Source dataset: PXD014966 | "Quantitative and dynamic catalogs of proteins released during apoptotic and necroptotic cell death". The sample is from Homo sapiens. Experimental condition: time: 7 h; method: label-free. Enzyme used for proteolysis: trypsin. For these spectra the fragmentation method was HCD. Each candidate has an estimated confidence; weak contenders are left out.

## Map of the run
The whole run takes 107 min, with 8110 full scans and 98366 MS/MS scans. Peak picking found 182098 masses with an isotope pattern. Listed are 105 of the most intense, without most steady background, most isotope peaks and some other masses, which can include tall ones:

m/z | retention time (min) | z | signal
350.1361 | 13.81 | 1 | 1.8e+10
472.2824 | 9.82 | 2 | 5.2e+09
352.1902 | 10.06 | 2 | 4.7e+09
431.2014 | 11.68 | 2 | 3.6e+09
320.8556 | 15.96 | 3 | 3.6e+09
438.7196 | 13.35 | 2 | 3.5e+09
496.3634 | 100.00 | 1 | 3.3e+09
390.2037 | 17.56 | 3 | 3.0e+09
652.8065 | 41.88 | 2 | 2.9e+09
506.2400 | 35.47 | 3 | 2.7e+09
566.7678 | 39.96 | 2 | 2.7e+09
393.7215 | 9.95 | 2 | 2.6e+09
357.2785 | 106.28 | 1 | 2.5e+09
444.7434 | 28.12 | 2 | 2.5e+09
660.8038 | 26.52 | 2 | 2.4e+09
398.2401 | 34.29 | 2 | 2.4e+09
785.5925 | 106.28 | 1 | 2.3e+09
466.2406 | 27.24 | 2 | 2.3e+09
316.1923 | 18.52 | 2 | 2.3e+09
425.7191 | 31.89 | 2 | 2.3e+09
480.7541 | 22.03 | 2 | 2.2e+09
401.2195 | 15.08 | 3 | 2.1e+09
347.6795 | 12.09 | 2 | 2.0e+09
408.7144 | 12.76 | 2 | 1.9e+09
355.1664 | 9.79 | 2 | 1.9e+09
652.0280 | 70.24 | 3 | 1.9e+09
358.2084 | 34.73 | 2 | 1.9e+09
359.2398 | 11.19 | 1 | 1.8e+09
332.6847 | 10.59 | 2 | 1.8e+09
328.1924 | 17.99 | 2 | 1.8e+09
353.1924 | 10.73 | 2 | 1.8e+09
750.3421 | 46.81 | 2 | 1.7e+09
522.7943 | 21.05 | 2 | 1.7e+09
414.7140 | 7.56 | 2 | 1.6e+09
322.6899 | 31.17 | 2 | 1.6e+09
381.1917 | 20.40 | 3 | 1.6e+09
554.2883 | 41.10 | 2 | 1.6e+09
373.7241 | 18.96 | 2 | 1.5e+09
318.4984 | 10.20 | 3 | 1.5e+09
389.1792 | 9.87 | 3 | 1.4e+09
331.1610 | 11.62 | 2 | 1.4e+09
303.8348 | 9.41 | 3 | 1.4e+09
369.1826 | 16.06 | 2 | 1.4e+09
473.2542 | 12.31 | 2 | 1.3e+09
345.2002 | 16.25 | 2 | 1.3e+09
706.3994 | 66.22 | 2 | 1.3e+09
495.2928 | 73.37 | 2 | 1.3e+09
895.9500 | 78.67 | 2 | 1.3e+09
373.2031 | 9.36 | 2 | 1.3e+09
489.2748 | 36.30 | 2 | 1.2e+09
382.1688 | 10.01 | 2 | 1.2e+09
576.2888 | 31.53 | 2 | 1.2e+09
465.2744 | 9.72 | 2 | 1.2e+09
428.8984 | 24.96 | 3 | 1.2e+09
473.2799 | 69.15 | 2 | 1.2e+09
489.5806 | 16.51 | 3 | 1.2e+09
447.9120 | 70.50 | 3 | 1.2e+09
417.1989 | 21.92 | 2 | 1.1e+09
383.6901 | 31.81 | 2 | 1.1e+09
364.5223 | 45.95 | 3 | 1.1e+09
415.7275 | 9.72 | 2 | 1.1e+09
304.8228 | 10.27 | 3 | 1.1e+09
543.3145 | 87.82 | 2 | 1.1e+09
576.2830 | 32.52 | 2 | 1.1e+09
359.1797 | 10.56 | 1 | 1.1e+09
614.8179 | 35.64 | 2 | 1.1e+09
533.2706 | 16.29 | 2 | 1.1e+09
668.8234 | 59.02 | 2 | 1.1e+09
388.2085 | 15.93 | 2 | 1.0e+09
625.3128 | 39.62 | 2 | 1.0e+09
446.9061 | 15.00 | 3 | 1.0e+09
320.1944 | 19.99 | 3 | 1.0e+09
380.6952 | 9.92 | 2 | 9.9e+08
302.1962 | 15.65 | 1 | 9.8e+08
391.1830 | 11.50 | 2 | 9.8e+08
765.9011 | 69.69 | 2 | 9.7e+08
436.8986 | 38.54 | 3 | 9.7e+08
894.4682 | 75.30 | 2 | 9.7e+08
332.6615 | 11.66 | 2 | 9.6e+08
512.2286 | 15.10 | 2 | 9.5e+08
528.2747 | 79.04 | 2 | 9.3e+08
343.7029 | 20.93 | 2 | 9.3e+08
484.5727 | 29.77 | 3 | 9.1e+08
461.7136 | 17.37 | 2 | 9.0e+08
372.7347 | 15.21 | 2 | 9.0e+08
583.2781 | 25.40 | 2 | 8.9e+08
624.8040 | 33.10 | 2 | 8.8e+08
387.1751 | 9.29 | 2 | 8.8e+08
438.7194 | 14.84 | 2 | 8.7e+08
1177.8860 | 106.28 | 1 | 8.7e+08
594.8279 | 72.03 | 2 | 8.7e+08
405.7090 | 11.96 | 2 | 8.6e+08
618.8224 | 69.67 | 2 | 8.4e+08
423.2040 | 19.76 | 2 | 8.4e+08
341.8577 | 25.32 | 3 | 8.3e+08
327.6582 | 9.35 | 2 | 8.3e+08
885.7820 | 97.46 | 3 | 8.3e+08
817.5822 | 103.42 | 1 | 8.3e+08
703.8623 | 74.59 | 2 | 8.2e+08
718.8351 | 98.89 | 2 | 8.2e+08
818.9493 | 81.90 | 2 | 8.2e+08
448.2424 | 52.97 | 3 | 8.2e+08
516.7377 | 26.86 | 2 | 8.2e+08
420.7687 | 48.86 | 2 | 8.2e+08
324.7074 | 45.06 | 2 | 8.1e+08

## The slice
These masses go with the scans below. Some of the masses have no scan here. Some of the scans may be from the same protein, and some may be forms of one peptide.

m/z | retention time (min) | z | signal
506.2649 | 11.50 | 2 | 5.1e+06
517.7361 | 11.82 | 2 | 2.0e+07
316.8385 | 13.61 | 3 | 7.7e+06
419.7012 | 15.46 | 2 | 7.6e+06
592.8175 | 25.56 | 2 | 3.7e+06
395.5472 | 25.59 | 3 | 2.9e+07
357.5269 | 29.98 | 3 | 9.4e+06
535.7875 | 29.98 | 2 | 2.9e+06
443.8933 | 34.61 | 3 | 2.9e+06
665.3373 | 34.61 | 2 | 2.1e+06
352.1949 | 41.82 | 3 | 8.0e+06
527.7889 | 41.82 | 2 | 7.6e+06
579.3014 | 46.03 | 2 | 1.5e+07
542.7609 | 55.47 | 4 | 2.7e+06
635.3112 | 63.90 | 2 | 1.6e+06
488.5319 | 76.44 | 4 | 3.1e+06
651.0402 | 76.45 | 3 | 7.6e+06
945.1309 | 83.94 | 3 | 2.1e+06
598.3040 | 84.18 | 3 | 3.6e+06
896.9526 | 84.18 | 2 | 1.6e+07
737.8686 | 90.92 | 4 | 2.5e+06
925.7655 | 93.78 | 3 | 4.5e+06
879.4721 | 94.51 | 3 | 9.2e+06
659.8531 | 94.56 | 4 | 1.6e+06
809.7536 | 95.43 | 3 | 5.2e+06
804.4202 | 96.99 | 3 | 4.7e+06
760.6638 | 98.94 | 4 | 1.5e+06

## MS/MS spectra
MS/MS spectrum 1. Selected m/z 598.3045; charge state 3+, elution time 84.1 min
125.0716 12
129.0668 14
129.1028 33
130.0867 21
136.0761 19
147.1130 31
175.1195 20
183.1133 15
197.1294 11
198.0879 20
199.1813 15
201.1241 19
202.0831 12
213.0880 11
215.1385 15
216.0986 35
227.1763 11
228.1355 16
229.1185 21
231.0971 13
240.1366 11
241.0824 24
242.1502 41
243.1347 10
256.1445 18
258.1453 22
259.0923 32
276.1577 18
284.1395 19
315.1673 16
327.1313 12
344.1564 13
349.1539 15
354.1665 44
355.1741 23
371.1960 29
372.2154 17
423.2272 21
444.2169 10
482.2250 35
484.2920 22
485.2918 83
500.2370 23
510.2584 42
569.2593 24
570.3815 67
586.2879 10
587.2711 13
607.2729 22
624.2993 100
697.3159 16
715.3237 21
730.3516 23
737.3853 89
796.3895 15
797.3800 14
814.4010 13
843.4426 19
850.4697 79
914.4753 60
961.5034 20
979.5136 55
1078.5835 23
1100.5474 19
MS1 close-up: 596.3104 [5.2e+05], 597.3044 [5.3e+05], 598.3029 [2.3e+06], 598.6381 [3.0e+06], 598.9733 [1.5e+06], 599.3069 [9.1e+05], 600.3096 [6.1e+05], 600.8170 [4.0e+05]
Ranked matches:
1. EELQSQVELLNSFEK [0.99]
Peak annotations: 147.1130 [y1] | 276.1577 [y2] | 423.2272 [y3] | 510.2584 [y4] | 624.2993 [y5] | 737.3853 [y6] | 850.4697 [y7] | 979.5136 [y8] | 1078.5835 [y9] | 259.0923 [b2] | 500.2370 [b4] | 587.2711 [b5] | 715.3237 [b6] | 814.4010 [b7] | 129.1028 [y1-18] | 130.0867 [y1-17] | 258.1453 [y2-18] | 607.2729 [y5-17] | 961.5034 [y8-18] | 241.0824 [b2-18] | 354.1665 [b3-18] | 482.2250 [b4-18] | 569.2593 [b5-18] | 697.3159 [b6-18] | 796.3895 [b7-18] | 797.3800 [b7-17] | 231.0971 [a2] | 198.0879 [internal QS-18] | 199.1813 [internal LL-28] | 201.1241 [internal VE-28] | 202.0831 [internal NS] | 215.1385 [internal EL-28] | 216.0986 [internal QS] | 227.1763 [internal LL] | 228.1355 [internal QV] | 229.1185 [internal VE] | 242.1502 [internal LQ] | 243.1347 [internal EL] | 315.1673 [internal SQV] | 344.1564 [internal QSQ] | 349.1539 [internal NSF] | 371.1960 [internal ELQ]

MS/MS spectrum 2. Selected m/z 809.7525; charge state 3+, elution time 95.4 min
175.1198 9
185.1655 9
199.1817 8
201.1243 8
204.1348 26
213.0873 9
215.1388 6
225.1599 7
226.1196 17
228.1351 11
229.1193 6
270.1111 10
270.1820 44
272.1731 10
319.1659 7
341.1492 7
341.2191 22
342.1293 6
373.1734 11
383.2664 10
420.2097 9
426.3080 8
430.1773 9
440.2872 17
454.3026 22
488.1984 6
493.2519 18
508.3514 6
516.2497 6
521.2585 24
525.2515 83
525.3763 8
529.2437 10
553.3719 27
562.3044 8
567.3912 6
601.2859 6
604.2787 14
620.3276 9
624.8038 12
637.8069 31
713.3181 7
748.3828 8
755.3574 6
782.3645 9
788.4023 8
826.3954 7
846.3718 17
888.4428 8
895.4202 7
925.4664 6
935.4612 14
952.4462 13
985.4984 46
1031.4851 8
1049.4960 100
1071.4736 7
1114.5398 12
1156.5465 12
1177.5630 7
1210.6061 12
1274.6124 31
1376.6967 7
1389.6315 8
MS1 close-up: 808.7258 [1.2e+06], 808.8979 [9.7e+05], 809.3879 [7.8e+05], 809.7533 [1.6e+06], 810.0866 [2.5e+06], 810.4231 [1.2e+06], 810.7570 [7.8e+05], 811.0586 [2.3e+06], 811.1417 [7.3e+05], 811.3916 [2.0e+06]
Ranked matches:
1. GVLIAVLDTGVDPGAPGM(+15.99)QVTTDGK [0.99]
Peak annotations: 204.1348 [y2] | 319.1659 [y3] | 420.2097 [y4] | 521.2585 [y5] | 620.3276 [y6] | 748.3828 [y7] | 895.4202 [y8] | 952.4462 [y9] | 1049.4960 [y10] | 525.2515 [y10^2] | 1177.5630 [y12] | 1274.6124 [y13] | 637.8069 [y13^2] | 1389.6315 [y14] | 270.1820 [b3] | 383.2664 [b4] | 454.3026 [b5] | 553.3719 [b6] | 888.4428 [y9-64] | 985.4984 [y10-64] | 1031.4851 [y10-18] | 493.2519 [y10-64^2] | 516.2497 [y10-18^2] | 1210.6061 [y13-64] | 426.3080 [a5] | 525.3763 [a6] | 201.1243 [internal VT] | 213.0873 [internal DP] | 226.1196 [internal PGA] | 228.1351 [internal QV] | 229.1193 [internal LD] | 270.1111 [internal DPG] | 341.1492 [internal DPGA] | 373.1734 [internal DTGV] | 430.1773 [internal PGM(+15.99)Q] | 529.2437 [internal PGM(+15.99)QV]

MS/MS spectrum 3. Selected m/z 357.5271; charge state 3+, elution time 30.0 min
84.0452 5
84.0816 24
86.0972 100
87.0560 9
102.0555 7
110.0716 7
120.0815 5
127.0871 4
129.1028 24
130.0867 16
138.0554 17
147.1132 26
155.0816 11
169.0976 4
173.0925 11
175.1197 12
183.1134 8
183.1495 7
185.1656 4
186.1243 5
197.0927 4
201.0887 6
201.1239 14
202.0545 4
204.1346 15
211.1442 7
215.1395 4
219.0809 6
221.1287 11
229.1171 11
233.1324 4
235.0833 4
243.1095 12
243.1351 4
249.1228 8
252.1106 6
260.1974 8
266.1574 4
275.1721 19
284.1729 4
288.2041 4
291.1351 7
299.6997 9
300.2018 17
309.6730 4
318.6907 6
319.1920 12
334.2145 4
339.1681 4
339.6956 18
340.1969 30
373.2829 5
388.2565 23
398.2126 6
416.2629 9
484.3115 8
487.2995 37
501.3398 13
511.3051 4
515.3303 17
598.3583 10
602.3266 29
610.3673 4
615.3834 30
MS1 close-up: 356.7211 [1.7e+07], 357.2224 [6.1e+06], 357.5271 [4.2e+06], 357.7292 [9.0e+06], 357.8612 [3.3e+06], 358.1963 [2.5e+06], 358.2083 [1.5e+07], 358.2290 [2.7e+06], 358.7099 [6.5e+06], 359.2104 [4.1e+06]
Ranked matches:
1. AM(+15.99)IEVINHK [0.99]
Peak annotations: 147.1132 [y1] | 284.1729 [y2] | 398.2126 [y3] | 511.3051 [y4] | 610.3673 [y5] | 219.0809 [b2] | 129.1028 [y1-18] | 130.0867 [y1-17] | 155.0816 [b2-64] | 84.0452 [imm E-18] | 84.0816 [imm K-17] | 86.0972 [imm L/I] | 87.0560 [imm N] | 102.0555 [imm E] | 110.0716 [imm H]

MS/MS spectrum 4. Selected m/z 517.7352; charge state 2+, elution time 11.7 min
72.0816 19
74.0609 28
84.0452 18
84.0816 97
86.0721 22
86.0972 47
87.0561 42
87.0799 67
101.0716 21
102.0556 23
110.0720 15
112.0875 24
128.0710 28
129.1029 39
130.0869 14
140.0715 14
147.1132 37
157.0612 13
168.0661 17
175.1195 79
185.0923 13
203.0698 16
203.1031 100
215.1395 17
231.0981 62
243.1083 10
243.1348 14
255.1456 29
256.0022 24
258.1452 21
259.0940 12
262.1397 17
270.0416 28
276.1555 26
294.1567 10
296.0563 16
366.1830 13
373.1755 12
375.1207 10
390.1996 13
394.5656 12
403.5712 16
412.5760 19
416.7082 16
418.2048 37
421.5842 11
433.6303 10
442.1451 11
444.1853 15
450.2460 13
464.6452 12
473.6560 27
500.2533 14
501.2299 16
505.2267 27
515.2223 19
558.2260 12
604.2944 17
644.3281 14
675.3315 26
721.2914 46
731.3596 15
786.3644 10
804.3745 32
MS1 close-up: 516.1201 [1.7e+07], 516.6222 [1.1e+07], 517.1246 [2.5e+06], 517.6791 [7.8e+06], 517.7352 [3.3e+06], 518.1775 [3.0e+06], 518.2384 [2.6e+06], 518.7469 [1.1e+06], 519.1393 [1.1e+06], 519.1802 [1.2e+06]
Ranked matches:
1. TEEAVDQDK [0.99]
Peak annotations: 147.1132 [y1] | 262.1397 [y2] | 390.1996 [y3] | 505.2267 [y4] | 604.2944 [y5] | 675.3315 [y6] | 804.3745 [y7] | 231.0981 [b2] | 129.1029 [y1-18] | 130.0869 [y1-17] | 373.1755 [y3-17] | 786.3644 [y7-18] | 74.0609 [a1] | 203.1031 [a2] | 72.0816 [imm V] | 84.0452 [imm E-18] | 84.0816 [imm K-17] | 101.0716 [imm Q] | 102.0556 [imm E]

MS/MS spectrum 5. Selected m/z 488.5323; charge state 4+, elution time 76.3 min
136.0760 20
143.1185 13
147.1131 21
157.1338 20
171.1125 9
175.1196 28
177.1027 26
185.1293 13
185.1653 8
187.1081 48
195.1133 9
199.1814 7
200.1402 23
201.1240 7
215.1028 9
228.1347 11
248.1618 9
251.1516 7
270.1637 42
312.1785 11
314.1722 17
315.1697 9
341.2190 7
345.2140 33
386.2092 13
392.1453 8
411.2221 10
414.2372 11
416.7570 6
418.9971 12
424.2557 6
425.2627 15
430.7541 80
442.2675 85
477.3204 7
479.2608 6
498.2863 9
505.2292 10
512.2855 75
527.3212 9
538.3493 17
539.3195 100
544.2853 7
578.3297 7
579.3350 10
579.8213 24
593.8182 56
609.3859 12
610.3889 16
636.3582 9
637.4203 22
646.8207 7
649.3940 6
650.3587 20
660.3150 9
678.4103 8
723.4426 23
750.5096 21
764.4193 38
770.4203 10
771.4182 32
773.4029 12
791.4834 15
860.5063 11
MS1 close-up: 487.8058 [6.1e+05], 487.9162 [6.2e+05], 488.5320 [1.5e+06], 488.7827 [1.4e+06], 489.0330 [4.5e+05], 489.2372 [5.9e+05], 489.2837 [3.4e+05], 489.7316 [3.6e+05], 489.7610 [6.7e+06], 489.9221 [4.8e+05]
Ranked matches:
1. KADVIPVHYYLIPPPTK [0.99]
Peak annotations: 147.1131 [y1] | 248.1618 [y2] | 345.2140 [y3] | 442.2675 [y4] | 539.3195 [y5] | 270.1637 [y5^2] | 200.1402 [b2] | 315.1697 [b3] | 414.2372 [b4] | 527.3212 [b5] | 723.4426 [b7] | 860.5063 [b8] | 430.7541 [b8^2] | 512.2855 [b9^2] | 593.8182 [b10^2] | 650.3587 [b11^2] | 424.2557 [y4-18] | 187.1081 [internal DV-28] | 195.1133 [internal PP] | 215.1028 [internal DV] | 660.3150 [internal PVHYY] | 773.4029 [internal PVHYYL] | 136.0760 [imm Y]

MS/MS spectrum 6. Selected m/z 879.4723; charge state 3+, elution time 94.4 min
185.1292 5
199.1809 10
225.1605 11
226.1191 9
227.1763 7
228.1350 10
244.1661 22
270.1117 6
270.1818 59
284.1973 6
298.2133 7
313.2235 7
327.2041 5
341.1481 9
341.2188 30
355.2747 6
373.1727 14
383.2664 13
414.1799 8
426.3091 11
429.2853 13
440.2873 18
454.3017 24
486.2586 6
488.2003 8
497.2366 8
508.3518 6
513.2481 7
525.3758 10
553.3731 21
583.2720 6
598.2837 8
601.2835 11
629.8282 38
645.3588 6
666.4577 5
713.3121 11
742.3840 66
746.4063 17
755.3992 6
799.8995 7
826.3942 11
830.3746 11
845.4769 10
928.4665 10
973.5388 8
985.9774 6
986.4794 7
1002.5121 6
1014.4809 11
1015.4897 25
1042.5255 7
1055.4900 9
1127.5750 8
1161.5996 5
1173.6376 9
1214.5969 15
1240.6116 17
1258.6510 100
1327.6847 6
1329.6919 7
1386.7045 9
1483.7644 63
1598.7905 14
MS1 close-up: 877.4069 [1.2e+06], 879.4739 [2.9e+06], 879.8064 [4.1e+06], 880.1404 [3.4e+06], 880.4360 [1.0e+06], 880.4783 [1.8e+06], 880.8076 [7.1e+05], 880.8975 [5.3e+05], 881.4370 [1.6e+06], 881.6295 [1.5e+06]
Against scan 2, this peptide measures about 209.16 Da heavier. Recurring here: that scan's b3, b4, b5 and b6. Shifted by that mass, divided by the ion's charge: that scan's y9 to 1161.5996 (y11 here), y10 to 1258.6510 (y12 here), y10^2 to 629.8282 (y12^2 here), y12 to 1386.7045 (y14 here), y13 to 1483.7644 (y15 here).
Ranked matches:
1. GVLIAVLDTGVDPGAPGMQVTTDGKPK [0.99]
Peak annotations: 244.1661 [y2] | 429.2853 [y4] | 645.3588 [y6] | 746.4063 [y7] | 845.4769 [y8] | 973.5388 [y9] | 1161.5996 [y11] | 1258.6510 [y12] | 629.8282 [y12^2] | 1329.6919 [y13] | 1386.7045 [y14] | 1483.7644 [y15] | 742.3840 [y15^2] | 1598.7905 [y16] | 799.8995 [y16^2] | 928.4665 [y19^2] | 985.9774 [y20^2] | 1042.5255 [y21^2] | 1127.5750 [y23^2] | 270.1818 [b3] | 383.2664 [b4] | 454.3017 [b5] | 553.3731 [b6] | 666.4577 [b7] | 355.2747 [a4] | 426.3091 [a5] | 525.3758 [a6] | 185.1292 [internal IA] | 199.1809 [internal LI-28] | 226.1191 [internal PGA] | 227.1763 [internal LI] | 228.1350 [internal QV] | 270.1117 [internal DPG] | 284.1973 [internal IAV] | 298.2133 [internal LIA] | 341.1481 [internal DPGA] | 373.1727 [internal DTGV] | 414.1799 [internal PGMQ] | 513.2481 [internal PGMQV] | 986.4794 [y20^2+i]

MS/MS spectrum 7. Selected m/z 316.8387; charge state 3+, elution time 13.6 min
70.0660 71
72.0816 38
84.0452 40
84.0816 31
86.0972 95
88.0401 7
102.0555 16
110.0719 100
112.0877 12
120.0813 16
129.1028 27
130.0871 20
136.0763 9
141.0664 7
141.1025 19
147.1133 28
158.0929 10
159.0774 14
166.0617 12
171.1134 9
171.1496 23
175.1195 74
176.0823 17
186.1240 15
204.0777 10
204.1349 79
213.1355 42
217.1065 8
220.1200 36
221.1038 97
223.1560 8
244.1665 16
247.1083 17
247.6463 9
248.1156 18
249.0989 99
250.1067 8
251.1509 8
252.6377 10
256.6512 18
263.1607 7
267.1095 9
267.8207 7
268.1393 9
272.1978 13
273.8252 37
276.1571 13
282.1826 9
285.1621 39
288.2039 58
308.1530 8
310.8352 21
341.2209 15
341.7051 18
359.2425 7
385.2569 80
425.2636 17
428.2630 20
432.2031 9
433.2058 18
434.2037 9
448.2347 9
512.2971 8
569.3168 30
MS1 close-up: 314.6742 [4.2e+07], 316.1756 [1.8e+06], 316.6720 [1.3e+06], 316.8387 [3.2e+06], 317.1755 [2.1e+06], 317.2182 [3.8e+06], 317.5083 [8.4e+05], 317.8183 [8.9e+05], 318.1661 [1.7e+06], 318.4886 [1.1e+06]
Ranked matches:
1. EHLGSHIR [0.99]
Peak annotations: 175.1195 [y1] | 288.2039 [y2] | 425.2636 [y3] | 213.1355 [y3^2] | 512.2971 [y4] | 256.6512 [y4^2] | 569.3168 [y5] | 285.1621 [y5^2] | 341.7051 [y6^2] | 273.8252 [y7^3] | 267.1095 [b2] | 158.0929 [y1-17] | 247.6463 [y4-18^2] | 276.1571 [y5-18^2] | 249.0989 [b2-18] | 102.0555 [a1] | 310.8352 [prec-18^3] | 171.1134 [internal LG] | 223.1560 [internal HL-28] | 251.1509 [internal HL] | 84.0452 [imm E-18] | 86.0972 [imm L/I] | 110.0719 [imm H] | 112.0877 [imm R-17]

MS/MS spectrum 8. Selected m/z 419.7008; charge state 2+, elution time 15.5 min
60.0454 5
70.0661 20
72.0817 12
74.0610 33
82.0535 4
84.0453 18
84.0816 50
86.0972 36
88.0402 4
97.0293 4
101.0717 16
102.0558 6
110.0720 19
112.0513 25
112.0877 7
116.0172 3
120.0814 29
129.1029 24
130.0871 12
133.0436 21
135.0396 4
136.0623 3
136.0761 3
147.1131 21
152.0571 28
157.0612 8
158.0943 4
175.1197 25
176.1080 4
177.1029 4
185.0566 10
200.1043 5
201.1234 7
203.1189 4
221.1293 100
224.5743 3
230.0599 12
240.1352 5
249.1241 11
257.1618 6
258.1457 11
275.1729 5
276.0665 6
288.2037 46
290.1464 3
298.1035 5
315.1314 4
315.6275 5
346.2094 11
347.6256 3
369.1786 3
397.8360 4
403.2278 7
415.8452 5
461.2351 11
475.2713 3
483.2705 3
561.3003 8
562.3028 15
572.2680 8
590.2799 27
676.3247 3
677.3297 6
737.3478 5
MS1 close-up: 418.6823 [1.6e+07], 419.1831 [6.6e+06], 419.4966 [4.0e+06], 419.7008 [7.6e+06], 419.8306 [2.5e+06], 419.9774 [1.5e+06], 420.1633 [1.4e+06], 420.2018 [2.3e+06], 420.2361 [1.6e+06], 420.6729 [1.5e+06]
Ranked matches:
1. TFEDAQK [0.99]
Peak annotations: 147.1131 [y1] | 275.1729 [y2] | 346.2094 [y3] | 461.2351 [y4] | 590.2799 [y5] | 737.3478 [y6] | 369.1786 [y6^2] | 249.1241 [b2] | 129.1029 [y1-18] | 130.0871 [y1-17] | 257.1618 [y2-18] | 258.1457 [y2-17] | 572.2680 [y5-18] | 74.0610 [a1] | 221.1293 [a2] | 315.1314 [internal DAQ] | 84.0453 [imm E-18] | 84.0816 [imm K-17] | 88.0402 [imm D] | 101.0717 [imm Q] | 102.0558 [imm E] | 120.0814 [imm F]

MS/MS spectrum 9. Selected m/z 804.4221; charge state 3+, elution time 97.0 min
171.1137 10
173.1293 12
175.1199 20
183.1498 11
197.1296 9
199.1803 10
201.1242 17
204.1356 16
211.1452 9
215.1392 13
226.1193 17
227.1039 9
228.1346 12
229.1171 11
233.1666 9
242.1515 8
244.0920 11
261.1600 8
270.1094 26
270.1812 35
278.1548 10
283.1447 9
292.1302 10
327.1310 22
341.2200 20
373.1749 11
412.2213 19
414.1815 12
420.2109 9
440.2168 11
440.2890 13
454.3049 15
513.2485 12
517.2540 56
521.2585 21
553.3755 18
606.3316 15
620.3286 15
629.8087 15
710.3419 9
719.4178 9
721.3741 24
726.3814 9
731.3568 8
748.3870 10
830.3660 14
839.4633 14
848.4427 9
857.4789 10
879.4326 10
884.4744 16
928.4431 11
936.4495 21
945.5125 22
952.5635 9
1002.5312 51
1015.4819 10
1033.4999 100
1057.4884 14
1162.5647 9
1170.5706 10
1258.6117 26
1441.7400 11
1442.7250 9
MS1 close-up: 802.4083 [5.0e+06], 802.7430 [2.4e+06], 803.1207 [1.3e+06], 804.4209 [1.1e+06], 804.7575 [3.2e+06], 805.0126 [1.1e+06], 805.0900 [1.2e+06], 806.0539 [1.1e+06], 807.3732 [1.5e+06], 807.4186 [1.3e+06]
Compared with scan 2, the neutral mass is about 15.99 Da lighter. Shared peaks include scan 2's b3, b5, b6, y2, y4, y5, y6 and y7. Moved by the same mass, divided by the ion's charge: scan 2's y8 to 879.4326, y9 to 936.4495, y10 to 1033.4999, y10^2 to 517.2540, y13 to 1258.6117.
Ranked matches:
1. GVLIAVLDTGVDPGAPGMQVTTDGK [0.98]
Peak annotations: 204.1356 [y2] | 420.2109 [y4] | 521.2585 [y5] | 620.3286 [y6] | 748.3870 [y7] | 879.4326 [y8] | 440.2168 [y8^2] | 936.4495 [y9] | 1033.4999 [y10] | 517.2540 [y10^2] | 1258.6117 [y13] | 629.8087 [y13^2] | 270.1812 [b3] | 454.3049 [b5] | 553.3755 [b6] | 731.3568 [y7-17] | 1015.4819 [y10-18] | 226.1193 [internal PGA] | 270.1094 [internal DPG] | 373.1749 [internal DTGV] | 414.1815 [internal PGMQ] | 513.2485 [internal PGMQV]

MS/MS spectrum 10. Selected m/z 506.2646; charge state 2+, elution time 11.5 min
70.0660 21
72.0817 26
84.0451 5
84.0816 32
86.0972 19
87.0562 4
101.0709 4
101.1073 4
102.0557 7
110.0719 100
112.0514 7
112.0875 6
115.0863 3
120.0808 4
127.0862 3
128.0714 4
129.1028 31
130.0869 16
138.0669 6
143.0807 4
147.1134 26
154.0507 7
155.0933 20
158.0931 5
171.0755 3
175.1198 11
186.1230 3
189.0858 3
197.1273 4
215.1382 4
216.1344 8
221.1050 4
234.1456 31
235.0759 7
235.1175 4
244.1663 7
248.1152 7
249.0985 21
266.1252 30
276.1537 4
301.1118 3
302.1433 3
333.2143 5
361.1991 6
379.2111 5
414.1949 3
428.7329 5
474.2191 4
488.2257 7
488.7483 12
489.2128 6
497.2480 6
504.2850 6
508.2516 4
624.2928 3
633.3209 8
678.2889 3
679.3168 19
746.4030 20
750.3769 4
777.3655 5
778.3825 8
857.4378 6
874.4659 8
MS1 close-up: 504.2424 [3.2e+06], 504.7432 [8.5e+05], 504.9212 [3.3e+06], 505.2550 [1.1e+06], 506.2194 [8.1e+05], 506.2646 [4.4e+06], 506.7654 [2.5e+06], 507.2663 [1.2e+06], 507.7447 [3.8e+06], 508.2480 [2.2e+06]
Ranked matches:
1. HQIEGNVSK [0.99]
Peak annotations: 147.1134 [y1] | 234.1456 [y2] | 333.2143 [y3] | 633.3209 [y6] | 746.4030 [y7] | 874.4659 [y8] | 266.1252 [b2] | 379.2111 [b3] | 508.2516 [b4] | 679.3168 [b6] | 778.3825 [b7] | 129.1028 [y1-18] | 130.0869 [y1-17] | 216.1344 [y2-18] | 857.4378 [y8-17] | 428.7329 [y8-18^2] | 248.1152 [b2-18] | 249.0985 [b2-17] | 361.1991 [b3-18] | 72.0817 [imm V] | 84.0451 [imm E-18] | 84.0816 [imm K-17] | 86.0972 [imm L/I] | 87.0562 [imm N] | 101.0709 [imm Q] | 101.1073 [imm K] | 102.0557 [imm E] | 110.0719 [imm H]

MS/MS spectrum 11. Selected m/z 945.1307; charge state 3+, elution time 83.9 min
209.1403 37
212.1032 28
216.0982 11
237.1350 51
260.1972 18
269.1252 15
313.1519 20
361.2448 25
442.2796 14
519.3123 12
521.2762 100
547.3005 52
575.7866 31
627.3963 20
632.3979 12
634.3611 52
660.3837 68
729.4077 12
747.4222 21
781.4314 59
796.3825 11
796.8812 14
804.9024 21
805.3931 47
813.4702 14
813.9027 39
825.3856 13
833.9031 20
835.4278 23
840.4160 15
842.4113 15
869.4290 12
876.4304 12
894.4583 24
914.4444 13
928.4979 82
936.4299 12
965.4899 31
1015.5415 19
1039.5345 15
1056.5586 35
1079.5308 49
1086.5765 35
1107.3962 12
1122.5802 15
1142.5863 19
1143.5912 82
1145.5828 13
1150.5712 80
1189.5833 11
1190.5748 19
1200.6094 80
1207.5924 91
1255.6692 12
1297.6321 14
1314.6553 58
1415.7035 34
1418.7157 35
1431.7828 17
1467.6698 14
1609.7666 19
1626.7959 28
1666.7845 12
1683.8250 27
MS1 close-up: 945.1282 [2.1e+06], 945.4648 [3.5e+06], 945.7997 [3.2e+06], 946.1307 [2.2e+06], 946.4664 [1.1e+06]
Ranked matches:
1. HVGPGVLSM(+15.99)ANAGPNTNGSQFFIC(+57.02)TIK [0.99]
Peak annotations: 260.1972 [y2] | 361.2448 [y3] | 521.2762 [y4] | 634.3611 [y5] | 781.4314 [y6] | 928.4979 [y7] | 1056.5586 [y8] | 1143.5912 [y9] | 1200.6094 [y10] | 1314.6553 [y11] | 1415.7035 [y12] | 1626.7959 [y14] | 813.9027 [y14^2] | 1683.8250 [y15] | 842.4113 [y15^2] | 237.1350 [b2] | 547.3005 [b6] | 660.3837 [b7] | 747.4222 [b8] | 894.4583 [b9] | 965.4899 [b10] | 1079.5308 [b11] | 1150.5712 [b12] | 575.7866 [b12^2] | 1207.5924 [b13] | 1039.5345 [y8-17] | 1297.6321 [y11-17] | 1609.7666 [y14-17] | 804.9024 [y14-18^2] | 805.3931 [y14-17^2] | 1666.7845 [y15-17] | 833.9031 [y15-17^2] | 729.4077 [b8-18] | 1015.5415 [b11-64] | 1086.5765 [b12-64] | 1189.5833 [b13-18] | 1190.5748 [b13-17] | 209.1403 [a2] | 1122.5802 [a12] | 212.1032 [internal PN] | 216.0982 [internal NT] | 269.1252 [internal GPN] | 313.1519 [internal PNT]

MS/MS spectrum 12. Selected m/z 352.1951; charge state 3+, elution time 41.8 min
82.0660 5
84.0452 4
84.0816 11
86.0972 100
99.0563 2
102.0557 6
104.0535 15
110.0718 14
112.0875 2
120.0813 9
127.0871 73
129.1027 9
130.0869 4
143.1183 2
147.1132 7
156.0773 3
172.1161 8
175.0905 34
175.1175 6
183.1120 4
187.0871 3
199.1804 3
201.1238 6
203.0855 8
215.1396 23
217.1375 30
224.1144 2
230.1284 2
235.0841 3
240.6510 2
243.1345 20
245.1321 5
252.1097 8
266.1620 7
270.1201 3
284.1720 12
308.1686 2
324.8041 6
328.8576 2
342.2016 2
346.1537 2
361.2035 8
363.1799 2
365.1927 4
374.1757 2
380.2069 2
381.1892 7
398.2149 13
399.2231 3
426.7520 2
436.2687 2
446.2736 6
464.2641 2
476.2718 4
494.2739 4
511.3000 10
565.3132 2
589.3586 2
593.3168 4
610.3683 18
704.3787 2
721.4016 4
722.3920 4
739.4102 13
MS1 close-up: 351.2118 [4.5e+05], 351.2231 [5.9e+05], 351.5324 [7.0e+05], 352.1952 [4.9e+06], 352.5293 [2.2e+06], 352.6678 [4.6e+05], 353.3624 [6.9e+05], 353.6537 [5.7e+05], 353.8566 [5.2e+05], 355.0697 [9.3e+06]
Relative to scan 3, this peptide measures about 16.00 Da lighter. The peaks in common include scan 3's y1, y2, y3, y4 and y5. Moved by the same mass: scan 3's b2 to 203.0855.
Ranked matches:
1. AMIEVINHK [0.99]
Peak annotations: 147.1132 [y1] | 284.1720 [y2] | 398.2149 [y3] | 511.3000 [y4] | 610.3683 [y5] | 739.4102 [y6] | 426.7520 [y7^2] | 203.0855 [b2] | 129.1027 [y1-18] | 130.0869 [y1-17] | 266.1620 [y2-18] | 380.2069 [y3-18] | 381.1892 [y3-17] | 494.2739 [y4-17] | 721.4016 [y6-18] | 722.3920 [y6-17] | 361.2035 [y6-18^2] | 175.0905 [a2] | 215.1396 [internal IE-28] | 217.1375 [internal MI-28] | 224.1144 [internal NH-28] | 243.1345 [internal IE] | 245.1321 [internal MI] | 252.1097 [internal NH] | 342.2016 [internal IEV] | 365.1927 [internal INH] | 374.1757 [internal MIE] | 464.2641 [internal VINH] | 84.0452 [imm E-18] | 84.0816 [imm K-17] | 86.0972 [imm L/I] | 102.0557 [imm E] | 104.0535 [imm M] | 110.0718 [imm H]

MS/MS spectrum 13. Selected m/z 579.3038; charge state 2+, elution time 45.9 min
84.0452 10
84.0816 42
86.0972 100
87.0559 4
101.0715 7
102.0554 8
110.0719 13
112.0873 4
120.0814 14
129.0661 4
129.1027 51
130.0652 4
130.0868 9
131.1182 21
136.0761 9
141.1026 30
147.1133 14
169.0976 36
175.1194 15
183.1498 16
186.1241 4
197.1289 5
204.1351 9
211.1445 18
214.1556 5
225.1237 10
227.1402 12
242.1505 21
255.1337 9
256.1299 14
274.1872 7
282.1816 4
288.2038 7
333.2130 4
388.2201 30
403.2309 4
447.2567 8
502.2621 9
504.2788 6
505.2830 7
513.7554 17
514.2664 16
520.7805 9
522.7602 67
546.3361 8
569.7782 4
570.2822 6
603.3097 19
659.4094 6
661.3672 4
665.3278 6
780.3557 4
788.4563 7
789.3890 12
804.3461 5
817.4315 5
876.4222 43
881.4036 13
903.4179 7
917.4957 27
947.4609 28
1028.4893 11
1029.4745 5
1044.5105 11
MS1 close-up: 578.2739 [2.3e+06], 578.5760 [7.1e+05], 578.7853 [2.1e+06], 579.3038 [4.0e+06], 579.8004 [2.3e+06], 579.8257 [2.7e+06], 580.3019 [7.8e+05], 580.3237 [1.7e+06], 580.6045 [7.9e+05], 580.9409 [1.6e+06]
Ranked matches:
1. IPASWTNPSGK [0.99]
Peak annotations: 147.1133 [y1] | 204.1351 [y2] | 388.2201 [y4] | 502.2621 [y5] | 603.3097 [y6] | 789.3890 [y7] | 876.4222 [y8] | 947.4609 [y9] | 1044.5105 [y10] | 522.7602 [y10^2] | 211.1445 [b2] | 282.1816 [b3] | 129.1027 [y1-18] | 130.0868 [y1-17] | 186.1241 [y2-18] | 513.7554 [y10-18^2] | 183.1498 [a2] | 141.1026 [internal PA-28] | 169.0976 [internal PA] | 256.1299 [internal PAS] | 84.0816 [imm K-17] | 86.0972 [imm L/I] | 87.0559 [imm N]
Probable second peptide in the scan: KFTDFDEVR, charge 2, m/z 578.79; its peaks: 175.1194 [y1] | 274.1872 [y2] | 403.2309 [y3] | 665.3278 [y5] | 780.3557 [y6] | 881.4036 [y7]

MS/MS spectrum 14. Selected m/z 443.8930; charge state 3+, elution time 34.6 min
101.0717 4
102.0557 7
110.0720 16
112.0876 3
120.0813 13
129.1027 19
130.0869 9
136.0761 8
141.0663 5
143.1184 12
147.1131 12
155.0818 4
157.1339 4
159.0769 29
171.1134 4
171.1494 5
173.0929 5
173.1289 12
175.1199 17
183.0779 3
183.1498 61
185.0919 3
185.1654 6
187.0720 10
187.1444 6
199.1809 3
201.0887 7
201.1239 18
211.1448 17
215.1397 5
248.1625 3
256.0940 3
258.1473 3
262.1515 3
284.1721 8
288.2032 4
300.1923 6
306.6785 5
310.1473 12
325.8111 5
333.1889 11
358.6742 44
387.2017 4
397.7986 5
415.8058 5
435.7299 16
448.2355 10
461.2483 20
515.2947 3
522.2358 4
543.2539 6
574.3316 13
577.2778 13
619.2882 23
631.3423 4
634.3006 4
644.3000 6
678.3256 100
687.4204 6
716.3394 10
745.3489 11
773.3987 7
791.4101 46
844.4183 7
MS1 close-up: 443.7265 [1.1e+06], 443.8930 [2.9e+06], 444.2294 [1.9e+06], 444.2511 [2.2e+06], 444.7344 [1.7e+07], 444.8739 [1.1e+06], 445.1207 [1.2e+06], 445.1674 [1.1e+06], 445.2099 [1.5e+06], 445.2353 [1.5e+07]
Ranked matches:
1. DASLVVTTSGDHK [0.99]
Peak annotations: 147.1131 [y1] | 284.1721 [y2] | 543.2539 [y5] | 644.3000 [y6] | 745.3489 [y7] | 844.4183 [y8] | 187.0720 [b2] | 129.1027 [y1-18] | 130.0869 [y1-17] | 256.0940 [b3-18] | 159.0769 [a2] | 110.0720 [imm H]
Probable second peptide in the scan: EALLQASR, charge 2, m/z 444.25; its peaks: 175.1199 [y1] | 201.0887 [b2] | 262.1515 [y2] | 333.1889 [y3] | 461.2483 [y4] | 574.3316 [y5] | 687.4204 [y6]

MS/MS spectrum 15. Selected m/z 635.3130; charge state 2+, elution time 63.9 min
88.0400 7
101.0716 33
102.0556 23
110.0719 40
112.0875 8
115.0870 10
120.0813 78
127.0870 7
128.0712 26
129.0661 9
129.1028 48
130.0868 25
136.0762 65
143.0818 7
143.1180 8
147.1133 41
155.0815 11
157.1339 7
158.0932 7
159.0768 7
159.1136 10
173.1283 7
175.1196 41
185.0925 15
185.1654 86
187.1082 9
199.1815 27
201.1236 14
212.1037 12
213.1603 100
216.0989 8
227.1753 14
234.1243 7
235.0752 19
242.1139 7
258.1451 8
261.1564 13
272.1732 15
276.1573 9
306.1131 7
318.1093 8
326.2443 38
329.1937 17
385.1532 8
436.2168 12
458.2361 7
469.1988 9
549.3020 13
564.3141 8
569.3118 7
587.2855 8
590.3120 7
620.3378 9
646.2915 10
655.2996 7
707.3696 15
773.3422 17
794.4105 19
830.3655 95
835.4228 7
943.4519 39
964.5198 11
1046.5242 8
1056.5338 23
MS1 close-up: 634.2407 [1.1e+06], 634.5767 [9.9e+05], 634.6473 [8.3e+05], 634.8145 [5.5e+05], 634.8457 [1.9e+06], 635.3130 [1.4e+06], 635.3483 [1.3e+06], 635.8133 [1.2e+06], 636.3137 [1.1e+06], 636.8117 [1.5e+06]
Ranked matches:
1. M(+15.99)SAGLGFSLEGGK [0.99]
Peak annotations: 147.1133 [y1] | 261.1564 [y3] | 590.3120 [y6] | 794.4105 [y8] | 964.5198 [y10] | 235.0752 [b2] | 306.1131 [b3] | 129.1028 [y1-18] | 130.0868 [y1-17] | 187.1082 [y2-17] | 242.1139 [b3-64] | 102.0556 [imm E] | 120.0813 [imm F]
Probable second peptide in the scan: LVLLGGEEEGPR, charge 2, m/z 634.85; its peaks: 175.1196 [y1] | 213.1603 [b2] | 272.1732 [y2] | 326.2443 [b3] | 329.1937 [y3] | 458.2361 [y4] | 773.3422 [y7] | 830.3655 [y8] | 943.4519 [y9] | 1056.5338 [y10]

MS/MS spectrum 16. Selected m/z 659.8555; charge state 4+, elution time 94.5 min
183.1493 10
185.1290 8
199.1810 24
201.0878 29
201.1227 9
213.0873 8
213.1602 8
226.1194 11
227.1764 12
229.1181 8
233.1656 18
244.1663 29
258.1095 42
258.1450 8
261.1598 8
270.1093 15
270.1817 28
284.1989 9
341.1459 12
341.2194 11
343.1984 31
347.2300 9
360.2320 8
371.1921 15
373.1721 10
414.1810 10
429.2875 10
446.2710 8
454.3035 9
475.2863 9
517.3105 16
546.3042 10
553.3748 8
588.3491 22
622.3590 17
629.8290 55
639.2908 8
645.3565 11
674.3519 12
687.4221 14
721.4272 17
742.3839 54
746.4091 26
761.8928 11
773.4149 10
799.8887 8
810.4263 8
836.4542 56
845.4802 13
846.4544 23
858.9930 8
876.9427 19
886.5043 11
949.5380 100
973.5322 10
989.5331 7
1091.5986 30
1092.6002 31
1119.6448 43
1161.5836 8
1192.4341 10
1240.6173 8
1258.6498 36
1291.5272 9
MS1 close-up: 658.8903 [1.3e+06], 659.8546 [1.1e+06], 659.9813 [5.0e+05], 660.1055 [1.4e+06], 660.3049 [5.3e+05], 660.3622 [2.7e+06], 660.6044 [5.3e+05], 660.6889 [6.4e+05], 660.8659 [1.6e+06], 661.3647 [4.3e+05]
The same neutral mass as scan 6, at another charge and at about the same time. The peaks in common include scan 6's y7, y8, y9, y11, y12, y12^2, y15^2 and y16^2.
Ranked matches:
1. GVLIAVLDTGVDPGAPGMQVTTDGKPK [0.99]
Peak annotations: 244.1663 [y2] | 429.2875 [y4] | 645.3565 [y6] | 746.4091 [y7] | 845.4802 [y8] | 973.5322 [y9] | 1161.5836 [y11] | 1258.6498 [y12] | 629.8290 [y12^2] | 742.3839 [y15^2] | 799.8887 [y16^2] | 270.1817 [b3] | 454.3035 [b5] | 553.3748 [b6] | 226.1194 [internal PGA] | 258.1450 [internal TGV] | 270.1093 [internal DPG] | 284.1989 [internal IAV] | 341.1459 [internal DPGA] | 373.1721 [internal DTGV] | 414.1810 [internal PGMQ]
Probable second peptide in the scan: AEGILDVFQTVK, charge 2, m/z 660.36; its peaks: 201.0878 [b2] | 258.1095 [b3] | 347.2300 [y3] | 371.1921 [b4] | 475.2863 [y4] | 622.3590 [y5] | 721.4272 [y6] | 836.4542 [y7] | 949.5380 [y8] | 1119.6448 [y10]

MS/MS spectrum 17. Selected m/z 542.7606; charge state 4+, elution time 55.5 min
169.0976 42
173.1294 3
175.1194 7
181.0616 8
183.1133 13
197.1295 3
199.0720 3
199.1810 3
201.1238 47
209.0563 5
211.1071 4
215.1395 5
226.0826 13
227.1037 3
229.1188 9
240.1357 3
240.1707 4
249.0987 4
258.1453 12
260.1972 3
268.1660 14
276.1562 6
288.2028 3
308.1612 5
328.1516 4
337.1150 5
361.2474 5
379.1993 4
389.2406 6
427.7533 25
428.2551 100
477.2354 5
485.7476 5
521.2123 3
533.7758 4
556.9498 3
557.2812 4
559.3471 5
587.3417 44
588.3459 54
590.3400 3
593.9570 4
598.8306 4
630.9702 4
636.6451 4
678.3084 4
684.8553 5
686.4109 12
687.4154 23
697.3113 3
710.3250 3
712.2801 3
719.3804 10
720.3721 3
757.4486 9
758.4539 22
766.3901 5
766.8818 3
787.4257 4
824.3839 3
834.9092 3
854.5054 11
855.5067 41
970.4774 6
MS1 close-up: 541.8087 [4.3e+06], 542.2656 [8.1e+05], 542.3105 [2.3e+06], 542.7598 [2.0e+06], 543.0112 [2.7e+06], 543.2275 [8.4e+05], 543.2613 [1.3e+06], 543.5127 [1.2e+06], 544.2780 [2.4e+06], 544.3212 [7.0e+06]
Ranked matches:
1. ENQQHYGDLLNHC(+57.02)AVLEK [0.90]
Peak annotations: 276.1562 [y2] | 389.2406 [y3] | 559.3471 [y5] | 719.3804 [y6] | 970.4774 [y8] | 485.7476 [y8^2] | 598.8306 [y10^2] | 684.8553 [y12^2] | 766.3901 [y13^2] | 834.9092 [y14^2] | 556.9498 [y14^3] | 258.1453 [y2-18] | 477.2354 [y8-17^2] | 533.7758 [y9-17^2] | 226.0826 [b2-18] | 557.2812 [y14^3+i]
Probable second peptide in the scan: EVPAVPETLK, charge 2, m/z 541.81; its peaks: 229.1188 [b2] | 260.1972 [y2] | 361.2474 [y3] | 587.3417 [y5] | 686.4109 [y6] | 757.4486 [y7] | 854.5054 [y8]

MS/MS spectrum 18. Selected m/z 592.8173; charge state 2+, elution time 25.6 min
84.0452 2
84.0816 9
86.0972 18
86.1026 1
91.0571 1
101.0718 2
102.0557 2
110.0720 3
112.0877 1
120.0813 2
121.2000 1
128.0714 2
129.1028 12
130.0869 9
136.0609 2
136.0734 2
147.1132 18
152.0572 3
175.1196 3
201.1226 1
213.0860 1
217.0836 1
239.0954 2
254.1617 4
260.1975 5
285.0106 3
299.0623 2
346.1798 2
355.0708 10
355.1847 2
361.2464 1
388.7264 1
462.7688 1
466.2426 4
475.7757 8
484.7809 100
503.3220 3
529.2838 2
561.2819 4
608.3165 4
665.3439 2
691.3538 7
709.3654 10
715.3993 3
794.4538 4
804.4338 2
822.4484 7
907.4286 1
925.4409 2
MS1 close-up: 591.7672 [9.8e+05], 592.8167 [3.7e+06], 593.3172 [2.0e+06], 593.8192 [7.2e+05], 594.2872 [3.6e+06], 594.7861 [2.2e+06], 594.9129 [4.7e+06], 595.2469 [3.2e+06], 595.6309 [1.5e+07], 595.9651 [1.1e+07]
Ranked matches:
1. TDPRPDAATIK [0.99]
Peak annotations: 147.1132 [y1] | 260.1975 [y2] | 361.2464 [y3] | 503.3220 [y5] | 715.3993 [y7] | 484.7809 [y9^2] | 217.0836 [b2] | 925.4409 [b9] | 129.1028 [y1-18] | 130.0869 [y1-17] | 475.7757 [y9-18^2] | 907.4286 [b9-18] | 213.0860 [internal DP] | 254.1617 [internal PR] | 466.2426 [internal DPRP] | 608.3165 [internal PRPDAA] | 84.0816 [imm K-17] | 86.0972 [imm L/I] | 112.0877 [imm R-17]

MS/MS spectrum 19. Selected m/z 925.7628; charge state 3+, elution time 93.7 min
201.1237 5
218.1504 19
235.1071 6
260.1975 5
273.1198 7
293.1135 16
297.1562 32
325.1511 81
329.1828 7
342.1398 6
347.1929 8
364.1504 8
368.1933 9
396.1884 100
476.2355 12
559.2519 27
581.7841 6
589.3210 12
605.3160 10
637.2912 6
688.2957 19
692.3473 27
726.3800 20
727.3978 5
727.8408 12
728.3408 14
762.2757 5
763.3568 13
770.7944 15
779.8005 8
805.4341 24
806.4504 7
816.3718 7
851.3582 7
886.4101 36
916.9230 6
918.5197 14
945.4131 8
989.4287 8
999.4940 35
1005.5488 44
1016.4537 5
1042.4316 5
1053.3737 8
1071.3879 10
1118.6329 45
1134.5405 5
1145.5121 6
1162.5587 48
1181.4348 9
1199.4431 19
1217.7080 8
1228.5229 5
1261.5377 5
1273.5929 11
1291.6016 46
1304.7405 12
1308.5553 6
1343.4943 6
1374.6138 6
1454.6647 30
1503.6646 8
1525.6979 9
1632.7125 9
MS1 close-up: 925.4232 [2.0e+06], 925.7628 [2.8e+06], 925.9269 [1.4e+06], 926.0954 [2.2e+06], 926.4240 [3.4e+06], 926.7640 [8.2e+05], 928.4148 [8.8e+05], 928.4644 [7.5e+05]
Ranked matches:
1. EDDDGDHSSLQSGQSVISLLSSEELK [0.90]
Peak annotations: 260.1975 [y2] | 605.3160 [y5] | 692.3473 [y6] | 805.4341 [y7] | 918.5197 [y8] | 1005.5488 [y9] | 1118.6329 [y10] | 1217.7080 [y11] | 1304.7405 [y12] | 1071.3879 [b10] | 1199.4431 [b11] | 1343.4943 [b13] | 779.8005 [b15^2] | 1053.3737 [b10-18] | 1181.4348 [b11-18] | 770.7944 [b15-18^2] | 273.1198 [internal QSG] | 329.1828 [internal SLQ]

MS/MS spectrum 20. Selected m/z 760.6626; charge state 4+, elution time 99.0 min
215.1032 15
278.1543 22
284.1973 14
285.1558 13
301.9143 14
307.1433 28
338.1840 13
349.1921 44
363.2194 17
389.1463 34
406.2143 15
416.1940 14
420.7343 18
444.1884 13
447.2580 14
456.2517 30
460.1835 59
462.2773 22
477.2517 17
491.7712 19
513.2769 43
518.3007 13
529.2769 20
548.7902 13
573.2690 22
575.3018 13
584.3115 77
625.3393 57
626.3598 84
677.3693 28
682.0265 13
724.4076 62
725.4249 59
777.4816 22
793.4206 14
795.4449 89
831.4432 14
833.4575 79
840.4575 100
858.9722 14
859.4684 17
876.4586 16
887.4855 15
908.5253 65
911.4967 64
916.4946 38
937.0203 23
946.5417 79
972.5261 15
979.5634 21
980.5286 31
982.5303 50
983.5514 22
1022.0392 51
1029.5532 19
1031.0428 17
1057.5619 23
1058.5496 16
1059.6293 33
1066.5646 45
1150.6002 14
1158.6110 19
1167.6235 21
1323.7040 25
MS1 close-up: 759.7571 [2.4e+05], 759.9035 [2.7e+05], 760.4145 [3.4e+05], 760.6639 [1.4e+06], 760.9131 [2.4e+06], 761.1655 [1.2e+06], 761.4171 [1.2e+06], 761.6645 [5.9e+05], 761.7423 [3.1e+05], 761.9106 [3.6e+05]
Ranked matches:
1. RLNEIVDAANAVISHIDQTALAVYIAMK [0.99]
Peak annotations: 278.1543 [y2] | 349.1921 [y3] | 462.2773 [y4] | 625.3393 [y5] | 724.4076 [y6] | 795.4449 [y7] | 908.5253 [y8] | 979.5634 [y9] | 1323.7040 [y12] | 887.4855 [y16^2] | 937.0203 [y17^2] | 972.5261 [y18^2] | 1029.5532 [y19^2] | 513.2769 [b4] | 626.3598 [b5] | 725.4249 [b6] | 363.2194 [b6^2] | 840.4575 [b7] | 420.7343 [b7^2] | 911.4967 [b8] | 456.2517 [b8^2] | 982.5303 [b9] | 491.7712 [b9^2] | 548.7902 [b10^2] | 1167.6235 [b11] | 584.3115 [b11^2] | 858.9722 [b16^2] | 916.4946 [b17^2] | 980.5286 [b18^2] | 1031.0428 [b19^2] | 1066.5646 [b20^2] | 1158.6110 [b22^2] | 1150.6002 [b11-17] | 575.3018 [b11-18^2] | 793.4206 [b15-18^2] | 1022.0392 [b19-18^2] | 1057.5619 [b20-18^2] | 215.1032 [internal VD] | 284.1973 [internal AVI] | 285.1558 [internal NAV] | 338.1840 [internal ISH] | 447.2580 [internal LAVY] | 859.4684 [b16^2+i]

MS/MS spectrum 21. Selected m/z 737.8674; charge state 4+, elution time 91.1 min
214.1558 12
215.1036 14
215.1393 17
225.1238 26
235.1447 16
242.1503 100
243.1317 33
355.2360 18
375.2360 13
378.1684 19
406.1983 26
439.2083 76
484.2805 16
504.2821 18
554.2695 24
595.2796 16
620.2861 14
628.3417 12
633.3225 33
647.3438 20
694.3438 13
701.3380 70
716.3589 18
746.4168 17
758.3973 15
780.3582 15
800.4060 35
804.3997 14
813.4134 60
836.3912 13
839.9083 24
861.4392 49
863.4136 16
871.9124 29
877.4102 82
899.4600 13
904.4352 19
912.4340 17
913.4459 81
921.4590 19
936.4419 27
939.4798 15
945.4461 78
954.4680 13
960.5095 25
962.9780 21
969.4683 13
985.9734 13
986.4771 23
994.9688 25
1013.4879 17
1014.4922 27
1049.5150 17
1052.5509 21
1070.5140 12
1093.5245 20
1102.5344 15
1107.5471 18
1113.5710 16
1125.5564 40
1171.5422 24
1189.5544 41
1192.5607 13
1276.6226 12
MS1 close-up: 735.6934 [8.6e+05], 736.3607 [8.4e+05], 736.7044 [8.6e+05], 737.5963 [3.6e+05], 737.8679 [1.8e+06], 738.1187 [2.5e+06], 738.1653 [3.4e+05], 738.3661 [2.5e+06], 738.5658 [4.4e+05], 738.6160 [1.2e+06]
Ranked matches:
1. LQLEYVDVVFANRPDPNTPM(+15.99)EETVR [0.99]
Peak annotations: 375.2360 [y3] | 504.2821 [y4] | 633.3225 [y5] | 780.3582 [y6] | 877.4102 [y7] | 439.2083 [y7^2] | 1189.5544 [y10] | 595.2796 [y10^2] | 836.3912 [y14^2] | 871.9124 [y15^2] | 945.4461 [y16^2] | 994.9688 [y17^2] | 242.1503 [b2] | 355.2360 [b3] | 484.2805 [b4] | 647.3438 [b5] | 746.4168 [b6] | 861.4392 [b7] | 960.5095 [b8] | 716.3589 [y6-64] | 813.4134 [y7-64] | 1125.5564 [y10-64] | 1171.5422 [y10-18] | 804.3997 [y14-64^2] | 839.9083 [y15-64^2] | 913.4459 [y16-64^2] | 936.4419 [y16-18^2] | 962.9780 [y17-64^2] | 985.9734 [y17-18^2] | 986.4771 [y17-17^2] | 1093.5245 [y19-17^2] | 225.1238 [b2-17] | 214.1558 [a2] | 215.1036 [internal VD] | 378.1684 [internal YVD] | 406.1983 [internal LEY]

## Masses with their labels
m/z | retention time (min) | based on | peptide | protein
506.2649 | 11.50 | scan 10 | HQIEGNVSK | GOLGB1
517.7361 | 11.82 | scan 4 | TEEAVDQDK | ACSF2
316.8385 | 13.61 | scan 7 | EHLGSHIR | IL16
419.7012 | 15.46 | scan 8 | TFEDAQK | PAF1
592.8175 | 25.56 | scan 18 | TDPRPDAATIK | TPP2
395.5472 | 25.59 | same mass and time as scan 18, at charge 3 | TDPRPDAATIK | TPP2
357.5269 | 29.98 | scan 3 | AM(+15.99)IEVINHK | TPP2
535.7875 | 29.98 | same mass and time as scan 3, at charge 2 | AM(+15.99)IEVINHK | TPP2
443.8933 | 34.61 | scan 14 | DASLVVTTSGDHK | AAMP
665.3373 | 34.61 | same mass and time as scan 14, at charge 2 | DASLVVTTSGDHK | AAMP
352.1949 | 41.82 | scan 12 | AMIEVINHK | TPP2
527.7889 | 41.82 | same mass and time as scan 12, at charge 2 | AMIEVINHK | TPP2
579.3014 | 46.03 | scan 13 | IPASWTNPSGK | TPP2
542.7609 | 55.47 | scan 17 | ENQQHYGDLLNHC(+57.02)AVLEK | GOLGB1
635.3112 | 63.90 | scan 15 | M(+15.99)SAGLGFSLEGGK | IL16
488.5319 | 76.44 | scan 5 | KADVIPVHYYLIPPPTK | TPP2
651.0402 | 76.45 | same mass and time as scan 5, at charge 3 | KADVIPVHYYLIPPPTK | TPP2
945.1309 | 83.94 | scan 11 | HVGPGVLSM(+15.99)ANAGPNTNGSQFFIC(+57.02)TIK | PPIF
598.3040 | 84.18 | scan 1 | EELQSQVELLNSFEK | TPP2
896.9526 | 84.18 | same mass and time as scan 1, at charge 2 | EELQSQVELLNSFEK | TPP2
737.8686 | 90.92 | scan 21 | LQLEYVDVVFANRPDPNTPM(+15.99)EETVR | KCNAB2
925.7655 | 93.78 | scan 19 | EDDDGDHSSLQSGQSVISLLSSEELK | IL16
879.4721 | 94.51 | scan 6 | GVLIAVLDTGVDPGAPGMQVTTDGKPK | TPP2
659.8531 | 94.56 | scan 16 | GVLIAVLDTGVDPGAPGMQVTTDGKPK | TPP2
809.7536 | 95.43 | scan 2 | GVLIAVLDTGVDPGAPGM(+15.99)QVTTDGK | TPP2
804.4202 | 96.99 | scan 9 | GVLIAVLDTGVDPGAPGMQVTTDGK | TPP2
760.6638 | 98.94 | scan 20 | RLNEIVDAANAVISHIDQTALAVYIAMK | TPP2

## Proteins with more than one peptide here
- Scans 1, 2, 3, 5, 6, 9, 12, 13, 16, 18 and 20: 8 peptides of Tripeptidyl-peptidase 2 (TPP2, P29144). These scans cover residues 37-63, 99-109, 172-186, 313-321, 983-999 and 1072-1110 of its 1249 residues.
- Scans 7, 15 and 19: 3 peptides of Pro-interleukin-16 (IL16, Q14005). These scans cover residues 824-831, 1066-1091 and 1240-1252 of its 1332 residues.
- Scans 10 and 17: 2 peptides of Golgin subfamily B member 1 (GOLGB1, Q14789). These scans cover residues 1761-1769 and 3078-3095 of its 3259 residues.